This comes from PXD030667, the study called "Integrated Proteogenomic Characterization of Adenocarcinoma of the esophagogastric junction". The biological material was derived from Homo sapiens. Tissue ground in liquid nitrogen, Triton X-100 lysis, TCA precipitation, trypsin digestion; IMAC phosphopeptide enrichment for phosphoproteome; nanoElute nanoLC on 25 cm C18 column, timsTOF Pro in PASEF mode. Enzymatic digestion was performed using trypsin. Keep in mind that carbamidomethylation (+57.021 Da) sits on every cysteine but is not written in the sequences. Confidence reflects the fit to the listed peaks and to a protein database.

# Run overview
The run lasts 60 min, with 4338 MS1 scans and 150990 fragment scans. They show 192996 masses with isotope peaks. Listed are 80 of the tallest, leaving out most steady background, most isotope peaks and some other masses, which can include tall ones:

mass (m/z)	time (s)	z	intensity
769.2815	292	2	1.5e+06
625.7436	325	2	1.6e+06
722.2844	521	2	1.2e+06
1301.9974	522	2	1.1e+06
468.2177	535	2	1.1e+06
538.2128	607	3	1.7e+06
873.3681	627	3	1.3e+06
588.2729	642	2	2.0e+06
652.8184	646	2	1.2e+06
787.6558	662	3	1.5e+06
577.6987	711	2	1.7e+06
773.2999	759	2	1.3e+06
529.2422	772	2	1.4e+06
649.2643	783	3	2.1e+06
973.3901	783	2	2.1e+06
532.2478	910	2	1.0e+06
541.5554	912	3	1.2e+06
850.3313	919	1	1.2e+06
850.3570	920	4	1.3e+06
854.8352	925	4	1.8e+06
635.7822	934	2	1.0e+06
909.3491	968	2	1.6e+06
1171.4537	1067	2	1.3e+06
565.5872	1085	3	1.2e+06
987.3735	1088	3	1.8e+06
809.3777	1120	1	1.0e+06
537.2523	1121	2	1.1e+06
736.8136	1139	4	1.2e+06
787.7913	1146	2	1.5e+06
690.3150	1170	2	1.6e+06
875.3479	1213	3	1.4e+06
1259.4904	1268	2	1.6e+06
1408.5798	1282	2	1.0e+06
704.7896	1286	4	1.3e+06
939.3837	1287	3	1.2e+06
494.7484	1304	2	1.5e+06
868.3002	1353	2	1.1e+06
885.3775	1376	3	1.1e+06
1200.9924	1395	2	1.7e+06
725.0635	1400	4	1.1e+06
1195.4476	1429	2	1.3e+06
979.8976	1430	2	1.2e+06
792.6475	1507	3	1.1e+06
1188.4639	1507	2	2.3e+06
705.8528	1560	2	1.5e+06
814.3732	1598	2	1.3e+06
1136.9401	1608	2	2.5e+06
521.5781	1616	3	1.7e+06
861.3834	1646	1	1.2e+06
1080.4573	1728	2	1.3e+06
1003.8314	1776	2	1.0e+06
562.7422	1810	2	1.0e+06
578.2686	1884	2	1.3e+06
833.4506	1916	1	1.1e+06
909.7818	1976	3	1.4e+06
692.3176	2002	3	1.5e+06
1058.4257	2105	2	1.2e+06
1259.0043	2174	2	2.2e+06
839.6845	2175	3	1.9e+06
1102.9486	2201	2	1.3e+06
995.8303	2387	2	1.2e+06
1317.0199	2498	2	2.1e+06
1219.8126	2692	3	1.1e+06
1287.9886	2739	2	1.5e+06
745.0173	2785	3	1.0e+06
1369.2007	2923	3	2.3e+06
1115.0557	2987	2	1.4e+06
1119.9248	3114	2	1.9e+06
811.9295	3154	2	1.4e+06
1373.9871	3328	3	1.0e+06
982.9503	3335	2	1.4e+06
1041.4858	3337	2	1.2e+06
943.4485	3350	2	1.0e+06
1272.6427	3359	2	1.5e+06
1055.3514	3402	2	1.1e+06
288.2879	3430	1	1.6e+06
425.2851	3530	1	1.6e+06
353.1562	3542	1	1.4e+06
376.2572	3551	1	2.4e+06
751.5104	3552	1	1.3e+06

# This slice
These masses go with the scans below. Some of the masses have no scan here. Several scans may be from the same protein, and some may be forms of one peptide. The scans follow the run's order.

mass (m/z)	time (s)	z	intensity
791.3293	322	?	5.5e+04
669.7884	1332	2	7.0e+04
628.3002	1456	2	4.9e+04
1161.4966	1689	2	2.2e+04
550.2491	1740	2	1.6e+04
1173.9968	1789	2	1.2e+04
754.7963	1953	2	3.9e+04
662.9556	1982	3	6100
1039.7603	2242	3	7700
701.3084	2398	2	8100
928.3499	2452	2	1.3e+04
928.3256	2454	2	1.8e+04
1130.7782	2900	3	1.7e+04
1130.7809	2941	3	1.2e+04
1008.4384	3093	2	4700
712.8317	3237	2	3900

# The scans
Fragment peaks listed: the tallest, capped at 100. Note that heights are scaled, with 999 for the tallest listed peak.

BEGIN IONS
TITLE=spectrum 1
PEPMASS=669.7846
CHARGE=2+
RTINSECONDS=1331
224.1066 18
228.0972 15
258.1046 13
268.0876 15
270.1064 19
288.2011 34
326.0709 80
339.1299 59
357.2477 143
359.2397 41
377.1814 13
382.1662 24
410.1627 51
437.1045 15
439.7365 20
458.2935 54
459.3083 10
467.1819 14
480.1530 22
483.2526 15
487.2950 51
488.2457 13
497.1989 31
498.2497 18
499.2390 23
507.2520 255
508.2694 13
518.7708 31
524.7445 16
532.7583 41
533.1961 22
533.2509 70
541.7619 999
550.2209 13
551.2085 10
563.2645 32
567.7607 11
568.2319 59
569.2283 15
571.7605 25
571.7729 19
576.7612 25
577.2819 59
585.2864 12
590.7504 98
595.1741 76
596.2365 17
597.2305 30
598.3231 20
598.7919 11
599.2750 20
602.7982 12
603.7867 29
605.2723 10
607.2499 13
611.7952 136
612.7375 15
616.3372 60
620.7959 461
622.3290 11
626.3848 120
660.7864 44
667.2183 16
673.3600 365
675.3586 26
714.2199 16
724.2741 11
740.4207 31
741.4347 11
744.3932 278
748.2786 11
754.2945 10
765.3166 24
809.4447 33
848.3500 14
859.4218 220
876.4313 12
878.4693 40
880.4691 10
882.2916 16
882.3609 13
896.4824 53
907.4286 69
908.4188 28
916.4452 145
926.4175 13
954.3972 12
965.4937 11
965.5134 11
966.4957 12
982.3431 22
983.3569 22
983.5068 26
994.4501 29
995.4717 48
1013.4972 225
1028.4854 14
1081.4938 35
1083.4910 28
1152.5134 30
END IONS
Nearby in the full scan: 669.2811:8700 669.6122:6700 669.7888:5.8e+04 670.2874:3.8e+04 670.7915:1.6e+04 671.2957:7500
Proposed peptide: GEASSS(ph)NPATPIK
Assignment confidence: probable
Other candidates: GEASS(ph)SNPATPIK [unlikely]
Matched peaks for the first candidate: 258.1046 b3, 357.2477 y3, 458.2935 y4, 567.7607 y11-H2O++, 576.7612 y11++, 620.7959 p-H3PO4++, 626.3848 y6, 660.7864 p-H2O++, 740.4207 y7, 809.4447 y8-H3PO4, 896.4824 y9-H3PO4, 907.4286 y8, 982.3431 b10, 983.5068 y10-H3PO4, 994.4501 y9, 1081.4938 y10, 1152.5134 y11

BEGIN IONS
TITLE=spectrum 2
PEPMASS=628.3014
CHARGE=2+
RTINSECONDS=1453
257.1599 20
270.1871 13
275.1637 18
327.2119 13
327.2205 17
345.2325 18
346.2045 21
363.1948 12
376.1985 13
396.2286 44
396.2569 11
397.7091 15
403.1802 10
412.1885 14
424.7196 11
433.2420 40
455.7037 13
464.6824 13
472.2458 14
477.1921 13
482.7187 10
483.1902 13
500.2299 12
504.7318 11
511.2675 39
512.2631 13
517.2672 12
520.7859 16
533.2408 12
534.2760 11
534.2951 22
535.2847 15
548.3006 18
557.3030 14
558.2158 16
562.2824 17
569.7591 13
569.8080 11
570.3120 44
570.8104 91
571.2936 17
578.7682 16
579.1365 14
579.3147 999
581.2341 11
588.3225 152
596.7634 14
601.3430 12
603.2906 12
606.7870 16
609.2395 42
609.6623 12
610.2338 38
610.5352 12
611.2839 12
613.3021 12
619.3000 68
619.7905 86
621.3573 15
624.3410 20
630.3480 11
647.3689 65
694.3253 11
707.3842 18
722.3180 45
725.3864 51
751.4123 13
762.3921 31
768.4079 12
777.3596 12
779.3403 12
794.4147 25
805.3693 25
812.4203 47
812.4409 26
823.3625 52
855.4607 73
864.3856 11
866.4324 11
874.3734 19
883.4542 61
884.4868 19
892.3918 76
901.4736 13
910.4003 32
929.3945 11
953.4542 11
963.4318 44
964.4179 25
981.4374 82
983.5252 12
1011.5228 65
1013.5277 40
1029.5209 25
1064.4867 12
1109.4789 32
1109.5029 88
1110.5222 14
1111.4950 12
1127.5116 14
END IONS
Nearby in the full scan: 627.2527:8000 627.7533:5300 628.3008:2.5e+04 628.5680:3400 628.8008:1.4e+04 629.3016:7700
Proposed peptide: RLGS(ph)DLTSAQK
Assignment confidence: confident
Matched peaks: 257.1599 y2-H2O, 270.1871 b2, 327.2119 b3, 346.2045 y3, 363.1948 b7-H3PO4++, 396.2286 b4-H3PO4, 403.1802 b7-H2O++, 412.1885 b7++, 433.2420 y4, 455.7037 b8++, 477.1921 b4-NH3, 482.7187 b9-NH3++, 511.2675 b5-H3PO4, 517.2672 y5-NH3, 534.2951 y5, 579.3147 p-H3PO4++, 609.2395 b5, 619.3000 p-H2O++, 619.7905 p-NH3++, 624.3410 b6-H3PO4, 630.3480 y6-NH3, 647.3689 y6, 694.3253 a6, 722.3180 b6, 725.3864 b7-H3PO4, 762.3921 y7, 805.3693 b7-H2O, 812.4203 b8-H3PO4, 823.3625 b7, 883.4542 b9-H3PO4, 892.3918 b8-H2O, 910.4003 b8, 929.3945 y8, 963.4318 b9-H2O, 964.4179 b9-NH3, 981.4374 b9, 1011.5228 b10-H3PO4, 1109.5029 b10

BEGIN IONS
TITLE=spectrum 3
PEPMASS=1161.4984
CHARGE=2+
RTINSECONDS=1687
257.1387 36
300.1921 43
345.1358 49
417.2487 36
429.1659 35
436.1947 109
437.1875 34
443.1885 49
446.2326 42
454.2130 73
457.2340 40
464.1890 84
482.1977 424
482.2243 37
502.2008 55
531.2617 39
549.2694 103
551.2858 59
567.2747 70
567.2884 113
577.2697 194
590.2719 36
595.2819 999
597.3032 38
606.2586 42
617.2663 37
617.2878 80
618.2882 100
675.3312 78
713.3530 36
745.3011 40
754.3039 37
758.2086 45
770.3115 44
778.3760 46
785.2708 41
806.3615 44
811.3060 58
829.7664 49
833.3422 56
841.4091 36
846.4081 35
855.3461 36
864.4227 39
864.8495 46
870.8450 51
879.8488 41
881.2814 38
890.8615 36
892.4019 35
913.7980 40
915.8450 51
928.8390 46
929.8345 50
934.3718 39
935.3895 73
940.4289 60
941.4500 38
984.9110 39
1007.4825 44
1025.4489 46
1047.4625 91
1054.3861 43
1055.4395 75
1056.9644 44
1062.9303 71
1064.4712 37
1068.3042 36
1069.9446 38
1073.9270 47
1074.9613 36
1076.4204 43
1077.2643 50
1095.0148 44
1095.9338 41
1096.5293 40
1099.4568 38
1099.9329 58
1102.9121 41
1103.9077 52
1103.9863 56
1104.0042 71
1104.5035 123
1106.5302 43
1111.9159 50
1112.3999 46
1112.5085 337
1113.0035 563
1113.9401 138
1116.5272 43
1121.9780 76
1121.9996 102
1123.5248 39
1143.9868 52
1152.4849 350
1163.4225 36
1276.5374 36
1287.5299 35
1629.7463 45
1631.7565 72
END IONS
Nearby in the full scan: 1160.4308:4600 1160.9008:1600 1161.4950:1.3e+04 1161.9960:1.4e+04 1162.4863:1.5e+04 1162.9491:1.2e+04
Proposed peptide: ESQHIPTAEGAS(ph)GSNTEEEIR
Assignment confidence: unlikely
Other candidates: ESQHIPTAEGASGS(ph)NTEEEIR [unlikely]; ESQHIPTAEGASGSNT(ph)EEEIR [unlikely]
Matched peaks for the first candidate: 345.1358 b3, 417.2487 y3, 464.1890 b4-H2O, 482.1977 b4, 567.2884 a5, 577.2697 b5-H2O, 595.2819 b5, 675.3312 y5, 846.4081 b8-H2O, 855.3461 y16-H2O++, 864.4227 b8, 879.8488 b17-H2O++, 940.4289 y18-H3PO4++, 1025.4489 b20-H3PO4++, 1104.5035 b11-NH3, 1112.5085 p-H3PO4++, 1113.0035 p-H3PO4++ M+1, 1152.4849 p-H2O++, 1629.7463 y16-H3PO4

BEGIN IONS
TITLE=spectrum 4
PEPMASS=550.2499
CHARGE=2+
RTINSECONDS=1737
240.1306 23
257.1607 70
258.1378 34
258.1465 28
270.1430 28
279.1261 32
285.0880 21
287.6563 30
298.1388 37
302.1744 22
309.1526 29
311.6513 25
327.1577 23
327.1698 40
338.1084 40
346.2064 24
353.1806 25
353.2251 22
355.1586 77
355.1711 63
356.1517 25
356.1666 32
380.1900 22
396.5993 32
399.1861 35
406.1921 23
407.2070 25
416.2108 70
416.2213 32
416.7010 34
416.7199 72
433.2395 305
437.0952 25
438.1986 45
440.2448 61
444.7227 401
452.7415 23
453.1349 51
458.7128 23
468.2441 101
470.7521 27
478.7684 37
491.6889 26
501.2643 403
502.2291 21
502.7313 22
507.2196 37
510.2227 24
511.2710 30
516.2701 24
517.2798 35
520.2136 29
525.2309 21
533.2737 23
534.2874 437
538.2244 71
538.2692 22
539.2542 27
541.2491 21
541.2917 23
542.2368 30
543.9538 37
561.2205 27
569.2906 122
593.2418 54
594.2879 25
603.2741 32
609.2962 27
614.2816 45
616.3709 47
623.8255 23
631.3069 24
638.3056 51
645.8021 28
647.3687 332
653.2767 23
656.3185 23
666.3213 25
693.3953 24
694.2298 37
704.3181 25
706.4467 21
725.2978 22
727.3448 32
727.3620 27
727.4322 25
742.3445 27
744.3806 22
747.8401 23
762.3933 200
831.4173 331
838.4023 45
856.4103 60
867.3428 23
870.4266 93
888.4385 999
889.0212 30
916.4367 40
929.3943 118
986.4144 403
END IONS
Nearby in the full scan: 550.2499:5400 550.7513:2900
Relative to scan 2, the neutral mass is about 156.10 Da lighter. The peaks in common include that scan's y3, y4, y5, y6, y7 and y8. Shifted by that mass: scan 2's b5 to 453.1349 (b4 here).
Proposed peptide: LGS(ph)DLTSAQK
Assignment confidence: confident
Matched peaks: 240.1306 b3-H3PO4, 257.1607 y2-H2O, 258.1465 y2-NH3, 338.1084 b3, 346.2064 y3, 355.1586 b4-H3PO4, 416.2108 y4-NH3, 433.2395 y4, 444.7227 y9-H3PO4++, 453.1349 b4, 468.2441 b5-H3PO4, 501.2643 p-H3PO4++, 516.2701 y5-H2O, 534.2874 y5, 541.2491 p-H2O++, 569.2906 b6-H3PO4, 647.3687 y6, 656.3185 b7-H3PO4, 727.3620 b8-H3PO4, 744.3806 y7-H2O, 762.3933 y7, 831.4173 y8-H3PO4, 888.4385 y9-H3PO4, 929.3943 y8, 986.4144 y9

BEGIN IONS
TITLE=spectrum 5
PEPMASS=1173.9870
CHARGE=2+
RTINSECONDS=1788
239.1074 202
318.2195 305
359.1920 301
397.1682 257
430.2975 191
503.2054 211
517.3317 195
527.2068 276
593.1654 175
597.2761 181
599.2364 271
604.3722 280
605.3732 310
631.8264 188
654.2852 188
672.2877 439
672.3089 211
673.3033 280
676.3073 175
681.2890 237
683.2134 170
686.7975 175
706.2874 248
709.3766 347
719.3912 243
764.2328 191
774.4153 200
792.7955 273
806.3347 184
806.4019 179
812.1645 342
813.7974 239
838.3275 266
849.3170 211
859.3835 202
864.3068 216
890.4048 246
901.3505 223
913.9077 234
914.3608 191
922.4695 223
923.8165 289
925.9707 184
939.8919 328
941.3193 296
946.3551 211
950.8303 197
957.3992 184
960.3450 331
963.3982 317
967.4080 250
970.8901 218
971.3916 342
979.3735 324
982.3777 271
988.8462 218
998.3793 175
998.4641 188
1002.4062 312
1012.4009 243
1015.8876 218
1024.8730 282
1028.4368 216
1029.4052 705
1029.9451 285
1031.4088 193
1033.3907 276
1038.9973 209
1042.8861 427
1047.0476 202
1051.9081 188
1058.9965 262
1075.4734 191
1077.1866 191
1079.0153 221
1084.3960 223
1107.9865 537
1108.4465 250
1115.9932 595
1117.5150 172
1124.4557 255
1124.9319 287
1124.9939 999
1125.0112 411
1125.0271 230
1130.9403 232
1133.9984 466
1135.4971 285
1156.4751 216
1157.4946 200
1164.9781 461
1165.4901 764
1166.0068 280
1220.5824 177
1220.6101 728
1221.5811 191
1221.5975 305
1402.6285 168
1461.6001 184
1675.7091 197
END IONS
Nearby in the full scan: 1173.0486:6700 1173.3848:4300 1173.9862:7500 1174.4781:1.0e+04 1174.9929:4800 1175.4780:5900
Proposed peptide: EYIEHCNT(ph)PTTDSDSSIAVK
Assignment confidence: probable
Matched peaks: 359.1920 int(SSIA), 430.2975 y4, 517.3317 y5, 604.3722 y6, 654.2852 b5-H2O, 672.3089 b5, 719.3912 y7, 946.3551 b7, 950.8303 b16-NH3++, 971.3916 y17++, 1002.4062 b18-H3PO4++, 1015.8876 b17++, 1029.4052 b8-H3PO4, 1042.8861 b18-NH3++, 1125.0112 p-H3PO4++, 1164.9781 p-H2O++, 1165.4901 p-NH3++, 1220.6101 y12, 1675.7091 y15

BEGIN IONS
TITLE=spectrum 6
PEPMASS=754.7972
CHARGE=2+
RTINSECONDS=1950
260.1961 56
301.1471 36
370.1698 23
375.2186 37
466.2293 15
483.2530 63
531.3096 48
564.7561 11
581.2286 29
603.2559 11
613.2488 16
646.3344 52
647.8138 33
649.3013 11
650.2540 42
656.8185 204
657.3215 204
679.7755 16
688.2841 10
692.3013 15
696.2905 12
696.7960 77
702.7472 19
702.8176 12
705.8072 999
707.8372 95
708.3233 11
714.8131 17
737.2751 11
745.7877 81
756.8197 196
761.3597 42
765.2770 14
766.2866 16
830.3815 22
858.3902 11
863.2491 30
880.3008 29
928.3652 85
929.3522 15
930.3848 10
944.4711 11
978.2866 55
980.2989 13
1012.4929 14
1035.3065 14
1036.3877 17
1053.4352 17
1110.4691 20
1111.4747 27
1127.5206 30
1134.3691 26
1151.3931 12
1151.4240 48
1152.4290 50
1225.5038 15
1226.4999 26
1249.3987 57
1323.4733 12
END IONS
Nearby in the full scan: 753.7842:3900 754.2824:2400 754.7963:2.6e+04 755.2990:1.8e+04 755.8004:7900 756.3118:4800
Proposed peptide: GKDS(ph)LS(ph)DDGVDLK
Assignment confidence: confident
Matched peaks: 260.1961 y2, 301.1471 b3, 370.1698 b4-H3PO4, 375.2186 y3, 483.2530 b5-H3PO4, 531.3096 y5, 581.2286 b5, 613.2488 y11-H3PO4++, 646.3344 y6, 650.2540 b6-H3PO4, 705.8072 p-H3PO4++, 745.7877 p-H2O++, 761.3597 y7, 765.2770 b7-H3PO4, 830.3815 y8-H3PO4, 863.2491 b7, 880.3008 b8-H3PO4, 928.3652 y8, 978.2866 b8, 1035.3065 b9, 1036.3877 b10-H3PO4, 1110.4691 y10-H3PO4, 1111.4747 y10-H3PO4 M+1, 1134.3691 b10, 1151.4240 b11-H3PO4, 1152.4290 b11-H3PO4 M+1, 1225.5038 y11-H3PO4, 1249.3987 b11, 1323.4733 y11

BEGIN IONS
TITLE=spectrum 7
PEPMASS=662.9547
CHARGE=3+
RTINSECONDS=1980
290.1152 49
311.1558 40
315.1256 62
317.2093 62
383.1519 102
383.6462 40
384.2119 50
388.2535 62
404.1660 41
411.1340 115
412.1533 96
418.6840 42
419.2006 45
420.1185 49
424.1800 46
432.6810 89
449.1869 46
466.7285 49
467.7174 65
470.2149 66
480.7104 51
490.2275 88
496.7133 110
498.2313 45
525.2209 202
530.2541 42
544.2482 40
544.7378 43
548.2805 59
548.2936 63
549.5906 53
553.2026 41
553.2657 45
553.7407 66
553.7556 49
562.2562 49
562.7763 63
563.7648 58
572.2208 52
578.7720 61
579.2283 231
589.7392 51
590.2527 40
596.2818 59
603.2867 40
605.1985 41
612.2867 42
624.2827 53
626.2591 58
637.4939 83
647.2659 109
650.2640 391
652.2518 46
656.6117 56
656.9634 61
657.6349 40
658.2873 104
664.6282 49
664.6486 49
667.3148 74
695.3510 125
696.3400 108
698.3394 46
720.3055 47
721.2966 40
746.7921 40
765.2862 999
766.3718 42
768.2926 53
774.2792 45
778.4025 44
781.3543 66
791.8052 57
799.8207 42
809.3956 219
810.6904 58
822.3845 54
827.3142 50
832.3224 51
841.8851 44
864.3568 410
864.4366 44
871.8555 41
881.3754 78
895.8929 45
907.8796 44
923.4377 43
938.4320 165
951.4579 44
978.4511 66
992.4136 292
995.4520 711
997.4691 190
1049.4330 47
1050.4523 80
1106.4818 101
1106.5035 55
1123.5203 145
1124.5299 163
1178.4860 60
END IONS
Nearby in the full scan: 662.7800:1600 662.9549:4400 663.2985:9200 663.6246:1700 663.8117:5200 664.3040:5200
Proposed peptide: RSS(ph)PAADVQGENFCAAVK
Assignment confidence: likely
Other candidates: RS(ph)SPAADVQGENFCAAVK [unlikely]
Matched peaks for the first candidate: 290.1152 b5++, 315.1256 int(QGE), 383.1519 b7++, 388.2535 y4, 411.1340 b3, 432.6810 b8++, 496.7133 b9++, 498.2313 y9++, 525.2209 b10++, 548.2805 y5, 553.2657 y10-H2O++, 553.7556 y10-NH3++, 562.2562 y10++, 579.2283 b5, 589.7392 b11++, 603.2867 y11-NH3++, 650.2640 b6, 656.9634 p-H2O+++, 667.3148 b7-H3PO4, 695.3510 y6, 720.3055 b13++, 765.2862 b7, 766.3718 b8-H3PO4, 791.8052 b14-NH3++, 809.3956 y7, 827.3142 b15-NH3++, 864.3568 b8, 938.4320 y8, 951.4579 b10-H3PO4, 992.4136 b9, 995.4520 y9, 1049.4330 b10, 1106.5035 y10-NH3, 1123.5203 y10, 1124.5299 y10 M+1, 1178.4860 b11

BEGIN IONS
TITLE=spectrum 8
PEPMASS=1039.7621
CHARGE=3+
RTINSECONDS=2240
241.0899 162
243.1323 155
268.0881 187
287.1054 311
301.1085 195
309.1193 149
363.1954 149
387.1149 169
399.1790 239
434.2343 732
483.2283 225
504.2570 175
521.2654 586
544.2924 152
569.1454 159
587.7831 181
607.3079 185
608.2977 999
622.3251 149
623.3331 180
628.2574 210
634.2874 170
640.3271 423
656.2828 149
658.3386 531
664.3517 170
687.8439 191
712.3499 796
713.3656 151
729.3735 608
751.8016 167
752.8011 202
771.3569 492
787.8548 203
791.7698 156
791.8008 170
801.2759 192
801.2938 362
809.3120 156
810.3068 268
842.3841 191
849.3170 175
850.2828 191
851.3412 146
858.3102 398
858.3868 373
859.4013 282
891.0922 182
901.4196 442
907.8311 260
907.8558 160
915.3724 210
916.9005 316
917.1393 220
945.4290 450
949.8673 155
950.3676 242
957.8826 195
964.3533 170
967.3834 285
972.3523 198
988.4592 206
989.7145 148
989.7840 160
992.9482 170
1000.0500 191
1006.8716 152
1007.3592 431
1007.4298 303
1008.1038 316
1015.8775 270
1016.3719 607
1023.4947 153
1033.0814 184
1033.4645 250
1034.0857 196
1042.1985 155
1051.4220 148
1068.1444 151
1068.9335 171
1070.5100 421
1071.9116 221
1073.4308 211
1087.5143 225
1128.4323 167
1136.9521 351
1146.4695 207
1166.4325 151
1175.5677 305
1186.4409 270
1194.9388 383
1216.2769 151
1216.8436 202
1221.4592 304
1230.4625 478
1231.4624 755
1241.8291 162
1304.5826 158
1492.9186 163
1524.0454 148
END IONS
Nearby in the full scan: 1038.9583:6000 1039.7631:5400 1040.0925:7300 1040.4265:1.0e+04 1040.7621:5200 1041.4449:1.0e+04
Proposed peptide: LENTSLAGDSVSEVDGNDS(ph)DSSSYSSASTR
Assignment confidence: likely
Other candidates: LENTSLAGDSVSEVDGNDSDS(ph)SSYSSASTR [unlikely]
Matched peaks for the first candidate: 243.1323 b2, 363.1954 y3, 434.2343 y4, 521.2654 y5, 608.2977 y6, 640.3271 b6-H2O, 658.3386 b6, 712.3499 b7-NH3, 729.3735 b7, 751.8016 y15-H3PO4++, 771.3569 y7, 791.7698 y15-H2O++, 809.3120 y16-H3PO4++, 858.3102 y16++, 858.3868 y8, 901.4196 b9, 907.8311 y17++, 945.4290 y9, 972.3523 y18++, 988.4592 b10, 1006.8716 y19-H2O++, 1007.3592 y19-NH3++, 1015.8775 y19++, 1016.3719 y19++ M+1, 1034.0857 p-NH3+++, 1070.5100 b11-NH3, 1087.5143 b11, 1166.4325 y22++, 1186.4409 y23-NH3++, 1194.9388 y23++, 1221.4592 y24-H2O++, 1230.4625 y24++

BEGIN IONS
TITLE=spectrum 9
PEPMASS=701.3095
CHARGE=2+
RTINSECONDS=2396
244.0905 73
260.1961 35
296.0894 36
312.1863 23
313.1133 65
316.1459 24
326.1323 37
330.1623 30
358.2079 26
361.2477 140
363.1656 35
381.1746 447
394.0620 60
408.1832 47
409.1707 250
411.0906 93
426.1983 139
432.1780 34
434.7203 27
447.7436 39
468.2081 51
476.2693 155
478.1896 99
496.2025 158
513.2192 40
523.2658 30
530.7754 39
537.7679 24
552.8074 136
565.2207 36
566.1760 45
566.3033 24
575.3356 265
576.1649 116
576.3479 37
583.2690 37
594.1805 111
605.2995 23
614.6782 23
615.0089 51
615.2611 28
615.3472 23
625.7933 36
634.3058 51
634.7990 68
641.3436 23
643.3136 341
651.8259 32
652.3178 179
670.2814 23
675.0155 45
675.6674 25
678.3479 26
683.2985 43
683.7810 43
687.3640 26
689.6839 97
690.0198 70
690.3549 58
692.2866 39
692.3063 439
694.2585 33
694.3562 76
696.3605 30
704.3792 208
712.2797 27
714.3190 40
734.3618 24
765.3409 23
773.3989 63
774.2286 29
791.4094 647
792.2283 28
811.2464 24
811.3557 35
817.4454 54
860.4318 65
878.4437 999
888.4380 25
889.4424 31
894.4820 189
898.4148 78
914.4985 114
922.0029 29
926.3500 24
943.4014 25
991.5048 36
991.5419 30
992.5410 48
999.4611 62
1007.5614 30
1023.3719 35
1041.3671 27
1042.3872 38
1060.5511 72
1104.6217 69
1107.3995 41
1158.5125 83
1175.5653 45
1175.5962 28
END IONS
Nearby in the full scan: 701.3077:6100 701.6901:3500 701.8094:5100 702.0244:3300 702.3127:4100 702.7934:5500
Proposed peptide: QDS(ph)LSSEVDTLK
Assignment confidence: confident
Matched peaks: 244.0905 b2, 260.1961 y2, 313.1133 b3-H3PO4, 330.1623 int(DTL), 361.2477 y3, 394.0620 b3-NH3, 411.0906 b3, 426.1983 b4-H3PO4, 476.2693 y4, 530.7754 y10-H3PO4++, 575.3356 y5, 594.1805 b5-NH3, 652.3178 p-H3PO4++, 687.3640 y6-NH3, 692.3063 p-H2O++, 704.3792 y6, 773.3989 y7-H2O, 791.4094 y7, 860.4318 y8-H2O, 878.4437 y8, 926.3500 b8, 943.4014 b9-H3PO4, 991.5419 y9, 1023.3719 b9-H2O, 1041.3671 b9, 1060.5511 y10-H3PO4, 1158.5125 y10, 1175.5653 y11-H3PO4

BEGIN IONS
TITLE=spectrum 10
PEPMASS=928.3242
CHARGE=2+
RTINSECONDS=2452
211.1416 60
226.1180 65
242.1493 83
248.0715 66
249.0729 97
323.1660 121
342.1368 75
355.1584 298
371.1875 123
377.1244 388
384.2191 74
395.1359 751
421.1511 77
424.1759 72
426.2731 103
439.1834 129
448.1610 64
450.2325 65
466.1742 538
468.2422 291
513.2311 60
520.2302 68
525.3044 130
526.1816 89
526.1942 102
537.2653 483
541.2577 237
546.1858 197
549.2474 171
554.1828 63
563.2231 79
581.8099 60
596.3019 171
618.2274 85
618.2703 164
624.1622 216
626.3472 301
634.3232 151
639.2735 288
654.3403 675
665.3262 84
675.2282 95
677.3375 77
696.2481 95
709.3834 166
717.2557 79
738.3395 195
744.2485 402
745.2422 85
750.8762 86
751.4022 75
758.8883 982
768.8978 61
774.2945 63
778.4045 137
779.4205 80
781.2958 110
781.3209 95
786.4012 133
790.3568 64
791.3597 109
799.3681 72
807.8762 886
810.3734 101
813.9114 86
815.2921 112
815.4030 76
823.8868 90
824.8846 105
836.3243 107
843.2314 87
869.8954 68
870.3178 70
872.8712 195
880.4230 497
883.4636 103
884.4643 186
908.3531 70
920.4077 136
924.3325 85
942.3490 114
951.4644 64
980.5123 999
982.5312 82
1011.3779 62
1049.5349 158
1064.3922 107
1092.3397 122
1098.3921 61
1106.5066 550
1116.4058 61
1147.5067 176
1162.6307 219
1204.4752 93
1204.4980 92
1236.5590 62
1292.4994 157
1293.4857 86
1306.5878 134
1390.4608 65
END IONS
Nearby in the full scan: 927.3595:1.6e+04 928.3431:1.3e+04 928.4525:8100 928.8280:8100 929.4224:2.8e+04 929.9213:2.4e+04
Proposed peptide: CSFAPMSDDES(ph)PTSSSA
Assignment confidence: probable
Matched peaks: 248.0715 b2, 377.1244 b3-H2O, 395.1359 b3, 448.1610 b4-H2O, 466.1742 b4, 549.2474 y6, 563.2231 b5, 618.2703 y7-H3PO4, 781.2958 b7, 1064.3922 y11-H3PO4, 1390.4608 y13

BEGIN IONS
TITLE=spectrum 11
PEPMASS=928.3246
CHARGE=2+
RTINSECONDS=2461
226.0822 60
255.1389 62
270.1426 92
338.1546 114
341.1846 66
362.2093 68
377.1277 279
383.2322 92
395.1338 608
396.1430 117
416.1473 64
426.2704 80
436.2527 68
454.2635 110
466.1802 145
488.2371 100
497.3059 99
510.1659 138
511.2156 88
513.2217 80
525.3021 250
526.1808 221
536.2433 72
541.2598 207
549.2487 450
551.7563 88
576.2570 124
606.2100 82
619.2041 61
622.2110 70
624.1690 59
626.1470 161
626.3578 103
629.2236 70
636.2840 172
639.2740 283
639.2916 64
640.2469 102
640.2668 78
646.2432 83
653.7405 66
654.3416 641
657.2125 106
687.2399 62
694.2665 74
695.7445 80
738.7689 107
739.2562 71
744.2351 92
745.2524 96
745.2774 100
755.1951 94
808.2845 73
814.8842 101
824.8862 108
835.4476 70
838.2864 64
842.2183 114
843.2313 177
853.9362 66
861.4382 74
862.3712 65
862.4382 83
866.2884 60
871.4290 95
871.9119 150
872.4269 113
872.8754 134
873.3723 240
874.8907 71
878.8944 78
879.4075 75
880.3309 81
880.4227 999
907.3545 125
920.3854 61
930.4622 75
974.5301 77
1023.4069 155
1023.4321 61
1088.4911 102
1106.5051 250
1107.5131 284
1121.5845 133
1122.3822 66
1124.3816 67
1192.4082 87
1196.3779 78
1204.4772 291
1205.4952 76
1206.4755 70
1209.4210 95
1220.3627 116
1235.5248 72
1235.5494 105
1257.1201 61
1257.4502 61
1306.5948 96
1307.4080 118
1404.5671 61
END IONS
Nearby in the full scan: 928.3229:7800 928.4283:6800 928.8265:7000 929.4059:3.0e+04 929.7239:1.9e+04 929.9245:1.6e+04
The same precursor as scan 10 and at about the same time. A modification may sit on another residue here, which would move the fragments between the two sites. Shared peaks include scan 10's b3, b4 and y6.
Proposed peptide: CSFAPMS(ph)DDESPTSSSA
Assignment confidence: likely
Matched peaks: 377.1277 b3-H2O, 395.1338 b3, 466.1802 b4, 549.2487 y6, 636.2840 y7, 694.2665 b6, 1122.3822 b10-H3PO4, 1209.4210 b11-H3PO4, 1220.3627 b10, 1307.4080 b11

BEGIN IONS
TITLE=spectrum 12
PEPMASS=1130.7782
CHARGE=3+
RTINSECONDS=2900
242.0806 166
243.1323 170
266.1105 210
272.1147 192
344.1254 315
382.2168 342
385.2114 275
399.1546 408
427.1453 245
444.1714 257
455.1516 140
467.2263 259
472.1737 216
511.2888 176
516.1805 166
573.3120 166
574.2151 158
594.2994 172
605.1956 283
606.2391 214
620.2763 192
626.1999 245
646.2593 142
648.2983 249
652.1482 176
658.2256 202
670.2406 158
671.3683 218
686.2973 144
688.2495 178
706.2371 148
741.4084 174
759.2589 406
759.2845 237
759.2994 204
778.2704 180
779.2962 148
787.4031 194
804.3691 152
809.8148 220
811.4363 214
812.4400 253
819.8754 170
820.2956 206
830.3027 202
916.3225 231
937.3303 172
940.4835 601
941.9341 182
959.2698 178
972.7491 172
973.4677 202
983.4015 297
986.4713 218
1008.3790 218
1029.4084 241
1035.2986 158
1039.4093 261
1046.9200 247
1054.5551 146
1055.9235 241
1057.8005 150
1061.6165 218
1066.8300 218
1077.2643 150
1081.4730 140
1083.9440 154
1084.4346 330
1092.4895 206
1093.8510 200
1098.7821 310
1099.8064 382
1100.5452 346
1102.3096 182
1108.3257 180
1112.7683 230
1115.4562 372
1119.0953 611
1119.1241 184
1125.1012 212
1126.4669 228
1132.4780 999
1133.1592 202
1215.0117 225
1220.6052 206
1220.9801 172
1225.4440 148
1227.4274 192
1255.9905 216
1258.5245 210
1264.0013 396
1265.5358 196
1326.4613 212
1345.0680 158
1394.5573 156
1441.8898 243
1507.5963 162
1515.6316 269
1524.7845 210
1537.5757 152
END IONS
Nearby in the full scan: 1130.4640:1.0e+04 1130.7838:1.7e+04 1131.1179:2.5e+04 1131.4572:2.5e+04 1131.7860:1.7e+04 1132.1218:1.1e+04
Proposed peptide: DGSTEDTASSLCGEEDT(ph)EDEELEAAASHLNK
Assignment confidence: likely
Other candidates: DGSTEDTASS(ph)LCGEEDTEDEELEAAASHLNK [unlikely]
Matched peaks for the first candidate: 242.0806 b3-H2O, 472.1737 b5-H2O, 511.2888 y4, 605.1956 b6, 688.2495 b7-H2O, 706.2371 b7, 759.2845 b8-H2O, 811.4363 y8, 819.8754 y15-H3PO4++, 940.4835 y9, 941.9341 y17-H3PO4++, 1046.9200 y18-NH3++, 1083.9440 y19++, 1125.1012 p-NH3+++, 1215.0117 y22-H3PO4++, 1258.5245 y23-H3PO4++, 1264.0013 y22++, 1515.6316 y27++

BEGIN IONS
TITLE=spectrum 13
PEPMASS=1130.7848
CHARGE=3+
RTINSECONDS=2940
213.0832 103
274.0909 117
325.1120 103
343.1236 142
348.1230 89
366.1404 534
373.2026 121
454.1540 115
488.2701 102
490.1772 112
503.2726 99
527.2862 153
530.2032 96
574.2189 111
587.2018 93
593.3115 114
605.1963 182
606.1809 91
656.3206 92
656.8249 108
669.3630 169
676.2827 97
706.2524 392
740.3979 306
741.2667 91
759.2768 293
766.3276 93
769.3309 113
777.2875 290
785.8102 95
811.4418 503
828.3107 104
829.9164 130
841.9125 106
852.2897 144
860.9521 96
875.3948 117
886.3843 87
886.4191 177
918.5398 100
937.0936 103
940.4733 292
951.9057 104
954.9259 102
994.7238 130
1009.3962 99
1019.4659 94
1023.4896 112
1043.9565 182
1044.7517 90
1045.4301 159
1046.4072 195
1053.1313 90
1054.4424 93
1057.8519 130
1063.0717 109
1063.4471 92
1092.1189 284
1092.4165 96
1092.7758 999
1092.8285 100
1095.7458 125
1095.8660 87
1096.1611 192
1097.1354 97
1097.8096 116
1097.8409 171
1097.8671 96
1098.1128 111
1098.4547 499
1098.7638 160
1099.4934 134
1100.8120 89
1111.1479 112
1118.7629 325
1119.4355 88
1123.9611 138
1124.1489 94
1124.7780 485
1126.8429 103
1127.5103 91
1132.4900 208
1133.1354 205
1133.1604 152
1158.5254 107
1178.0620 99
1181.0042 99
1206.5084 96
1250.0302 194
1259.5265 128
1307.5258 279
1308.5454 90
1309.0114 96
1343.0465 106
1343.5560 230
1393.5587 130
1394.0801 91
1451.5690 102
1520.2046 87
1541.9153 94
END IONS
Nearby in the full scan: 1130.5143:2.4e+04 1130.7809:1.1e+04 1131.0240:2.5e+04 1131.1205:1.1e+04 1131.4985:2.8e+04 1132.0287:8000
Proposed peptide: DGSTEDTASS(ph)LCGEEDTEDEELEAAASHLNK
Assignment confidence: possible
Other candidates: DGSTEDTAS(ph)SLCGEEDTEDEELEAAASHLNK [unlikely]
Matched peaks for the first candidate: 343.1236 b4-H2O, 490.1772 b5, 527.2862 y10++, 587.2018 b6-H2O, 605.1963 b6, 656.3206 y12++, 656.8249 y12++ M+1, 669.3630 y6, 706.2524 b7, 740.3979 y7, 759.2768 b8-H2O, 777.2875 b8, 811.4418 y8, 886.4191 y16++, 940.4733 y9, 1043.9565 y19++, 1046.4072 b11-H3PO4, 1098.1128 p-H3PO4+++, 1123.9611 y20++, 1124.7780 p-H2O+++, 1307.5258 y23++, 1343.0465 y24++, 1343.5560 y24++ M+1, 1393.5587 y25++

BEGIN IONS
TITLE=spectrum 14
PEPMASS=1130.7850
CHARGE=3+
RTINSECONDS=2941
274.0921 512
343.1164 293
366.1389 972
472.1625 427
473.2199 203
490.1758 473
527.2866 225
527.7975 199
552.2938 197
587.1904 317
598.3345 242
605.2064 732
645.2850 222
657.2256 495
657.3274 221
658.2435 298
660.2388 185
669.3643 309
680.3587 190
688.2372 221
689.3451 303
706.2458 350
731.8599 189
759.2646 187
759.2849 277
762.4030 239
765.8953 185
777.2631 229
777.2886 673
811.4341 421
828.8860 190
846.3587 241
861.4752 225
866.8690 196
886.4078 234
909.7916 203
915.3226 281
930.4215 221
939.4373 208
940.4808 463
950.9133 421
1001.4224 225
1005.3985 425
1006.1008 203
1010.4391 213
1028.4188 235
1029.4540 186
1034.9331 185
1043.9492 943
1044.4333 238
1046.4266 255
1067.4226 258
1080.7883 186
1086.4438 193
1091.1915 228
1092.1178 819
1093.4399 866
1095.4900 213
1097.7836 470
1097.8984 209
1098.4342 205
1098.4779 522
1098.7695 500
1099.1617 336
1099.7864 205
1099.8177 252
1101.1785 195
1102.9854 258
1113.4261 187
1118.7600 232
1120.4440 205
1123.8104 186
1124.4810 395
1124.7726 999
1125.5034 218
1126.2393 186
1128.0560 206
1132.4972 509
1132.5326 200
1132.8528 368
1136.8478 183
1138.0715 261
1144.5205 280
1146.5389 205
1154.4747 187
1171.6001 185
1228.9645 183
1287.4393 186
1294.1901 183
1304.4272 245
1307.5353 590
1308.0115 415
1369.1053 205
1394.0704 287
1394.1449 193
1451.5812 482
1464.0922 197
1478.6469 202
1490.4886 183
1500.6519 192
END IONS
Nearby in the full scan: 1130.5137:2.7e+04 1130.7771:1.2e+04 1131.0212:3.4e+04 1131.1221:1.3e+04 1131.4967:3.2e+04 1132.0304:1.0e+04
Proposed peptide: DGSTEDTASS(ph)LCGEEDTEDEELEAAASHLNK
Assignment confidence: likely
Other candidates: DGSTEDTAS(ph)SLCGEEDTEDEELEAAASHLNK [unlikely]
Matched peaks for the first candidate: 472.1625 b5-H2O, 490.1758 b5, 527.2866 y10++, 587.1904 b6-H2O, 598.3345 y5, 605.2064 b6, 669.3643 y6, 688.2372 b7-H2O, 706.2458 b7, 759.2849 b8-H2O, 777.2886 b8, 811.4341 y8, 828.8860 y15++, 886.4078 y16++, 940.4808 y9, 950.9133 y17++, 1034.9331 y19-H2O++, 1043.9492 y19++, 1046.4266 b11-H3PO4, 1124.7726 p-H2O+++, 1304.4272 b12, 1307.5353 y23++, 1490.4886 b14

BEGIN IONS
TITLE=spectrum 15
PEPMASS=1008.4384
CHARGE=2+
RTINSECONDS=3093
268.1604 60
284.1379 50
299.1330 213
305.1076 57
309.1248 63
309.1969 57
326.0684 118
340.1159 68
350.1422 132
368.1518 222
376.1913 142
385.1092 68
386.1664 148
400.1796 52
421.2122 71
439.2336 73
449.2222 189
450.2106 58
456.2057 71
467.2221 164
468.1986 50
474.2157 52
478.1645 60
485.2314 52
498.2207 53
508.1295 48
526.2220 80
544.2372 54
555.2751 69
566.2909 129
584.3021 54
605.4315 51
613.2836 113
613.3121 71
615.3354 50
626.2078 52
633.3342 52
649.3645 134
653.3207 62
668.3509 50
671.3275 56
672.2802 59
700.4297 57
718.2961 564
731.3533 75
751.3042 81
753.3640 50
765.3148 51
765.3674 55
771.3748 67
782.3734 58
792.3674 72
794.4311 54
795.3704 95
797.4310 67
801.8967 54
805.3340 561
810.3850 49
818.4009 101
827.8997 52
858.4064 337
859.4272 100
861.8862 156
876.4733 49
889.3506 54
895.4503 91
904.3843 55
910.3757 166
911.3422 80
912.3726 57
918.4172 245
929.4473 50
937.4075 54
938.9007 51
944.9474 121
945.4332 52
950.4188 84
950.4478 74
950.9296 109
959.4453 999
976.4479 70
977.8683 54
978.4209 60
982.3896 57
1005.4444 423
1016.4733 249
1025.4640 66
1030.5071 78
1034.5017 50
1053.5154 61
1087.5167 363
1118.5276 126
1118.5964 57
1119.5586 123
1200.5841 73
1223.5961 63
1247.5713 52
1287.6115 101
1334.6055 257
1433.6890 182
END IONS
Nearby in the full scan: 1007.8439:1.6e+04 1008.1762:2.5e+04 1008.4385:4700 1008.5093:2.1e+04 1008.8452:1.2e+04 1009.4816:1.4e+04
Proposed peptide: S(ph)SAASVVSEISLSPDTDDR
Assignment confidence: likely
Other candidates: SS(ph)AASVVSEISLSPDTDDR [unlikely]; SSAAS(ph)VVSEISLSPDTDDR [unlikely]
Matched peaks for the first candidate: 299.1330 b4-H3PO4, 326.0684 b3, 386.1664 b5-H3PO4, 485.2314 b6-H3PO4, 584.3021 b7-H3PO4, 671.3275 b8-H3PO4, 718.2961 y6, 751.3042 b8-H2O, 805.3340 y7, 810.3850 y15++, 918.4172 y8, 959.4453 p-H3PO4++, 1005.4444 y9, 1118.5276 y10, 1247.5713 y11, 1334.6055 y12, 1433.6890 y13

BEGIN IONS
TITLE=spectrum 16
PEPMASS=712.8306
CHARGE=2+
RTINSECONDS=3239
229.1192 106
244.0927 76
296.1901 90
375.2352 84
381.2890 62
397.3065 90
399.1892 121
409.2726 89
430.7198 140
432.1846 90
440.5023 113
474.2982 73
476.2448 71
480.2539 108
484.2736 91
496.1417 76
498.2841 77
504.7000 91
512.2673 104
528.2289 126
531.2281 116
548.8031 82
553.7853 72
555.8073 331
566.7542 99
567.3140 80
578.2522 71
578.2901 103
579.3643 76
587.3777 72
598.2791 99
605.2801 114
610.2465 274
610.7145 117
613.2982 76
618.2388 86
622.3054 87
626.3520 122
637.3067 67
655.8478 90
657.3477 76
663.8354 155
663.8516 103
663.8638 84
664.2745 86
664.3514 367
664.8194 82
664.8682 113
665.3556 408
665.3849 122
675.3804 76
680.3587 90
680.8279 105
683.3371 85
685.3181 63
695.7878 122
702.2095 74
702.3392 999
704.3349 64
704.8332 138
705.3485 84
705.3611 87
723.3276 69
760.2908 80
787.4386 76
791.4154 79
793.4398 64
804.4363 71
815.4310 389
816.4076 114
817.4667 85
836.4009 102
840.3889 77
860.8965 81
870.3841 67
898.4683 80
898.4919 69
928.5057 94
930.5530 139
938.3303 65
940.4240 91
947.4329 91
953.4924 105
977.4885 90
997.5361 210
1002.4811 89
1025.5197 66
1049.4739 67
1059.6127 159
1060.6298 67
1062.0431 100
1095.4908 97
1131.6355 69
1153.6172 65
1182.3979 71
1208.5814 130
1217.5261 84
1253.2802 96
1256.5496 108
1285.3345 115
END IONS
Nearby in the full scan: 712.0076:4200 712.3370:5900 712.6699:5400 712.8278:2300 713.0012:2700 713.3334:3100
Proposed peptide: SEIS(ph)LLPSDIDR
Assignment confidence: confident
Matched peaks: 399.1892 b4-H3PO4, 512.2673 b5-H3PO4, 528.2289 int(PSDID), 555.8073 y10-H3PO4++, 605.2801 y5, 610.2465 b5, 663.8516 p-H3PO4++, 685.3181 y6-NH3, 702.3392 y6, 723.3276 b6, 815.4310 y7, 928.5057 y8, 997.5361 y9-H3PO4, 1095.4908 y9, 1208.5814 y10

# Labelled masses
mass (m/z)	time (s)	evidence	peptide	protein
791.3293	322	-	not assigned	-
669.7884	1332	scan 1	GEASSS(ph)NPATPIK (site uncertain)	GOLGA3
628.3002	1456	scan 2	RLGS(ph)DLTSAQK	GOLGA3
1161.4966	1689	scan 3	ESQHIPTAEGAS(ph)GSNTEEEIR (site uncertain)	KANK2
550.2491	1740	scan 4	LGS(ph)DLTSAQK	GOLGA3
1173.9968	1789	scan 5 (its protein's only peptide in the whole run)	EYIEHCNT(ph)PTTDSDSSIAVK	DNAAF2 (rests on one peptide)
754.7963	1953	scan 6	GKDS(ph)LS(ph)DDGVDLK	LYN
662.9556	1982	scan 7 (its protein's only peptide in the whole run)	RSS(ph)PAADVQGENFCAAVK (site uncertain)	LILRB4 (rests on one peptide)
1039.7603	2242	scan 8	LENTSLAGDSVSEVDGNDS(ph)DSSSYSSASTR (site uncertain)	GOLGA3
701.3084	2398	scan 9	QDS(ph)LSSEVDTLK	GOLGA3
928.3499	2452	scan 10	CSFAPMSDDES(ph)PTSSSA	KANK2
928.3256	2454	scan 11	CSFAPMS(ph)DDESPTSSSA (uncertain)	KANK2, if the peptide is right
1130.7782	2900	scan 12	DGSTEDTASSLCGEEDT(ph)EDEELEAAASHLNK (site uncertain)	BRF1
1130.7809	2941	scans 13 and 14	DGSTEDTASS(ph)LCGEEDTEDEELEAAASHLNK (site uncertain)	BRF1
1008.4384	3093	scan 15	S(ph)SAASVVSEISLSPDTDDR (site uncertain)	GOLGA3
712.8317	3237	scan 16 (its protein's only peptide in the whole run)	SEIS(ph)LLPSDIDR	GPD2 (rests on one peptide)

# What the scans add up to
- Scans 1, 2, 4, 8, 9 and 15: 6 peptides of Golgin subfamily A member 3 (GOLGA3, Q08378). These scans cover residues 278-326, 463-474, 980-990 and 1387-1399 of its 1498 residues.
- Scans 3 and 10: 2 peptides of KN motif and ankyrin repeat domain-containing protein 2 (KANK2, Q63ZY3). These scans cover residues 567-587 and 833-849 of its 851 residues. Scan 11 may belong here too.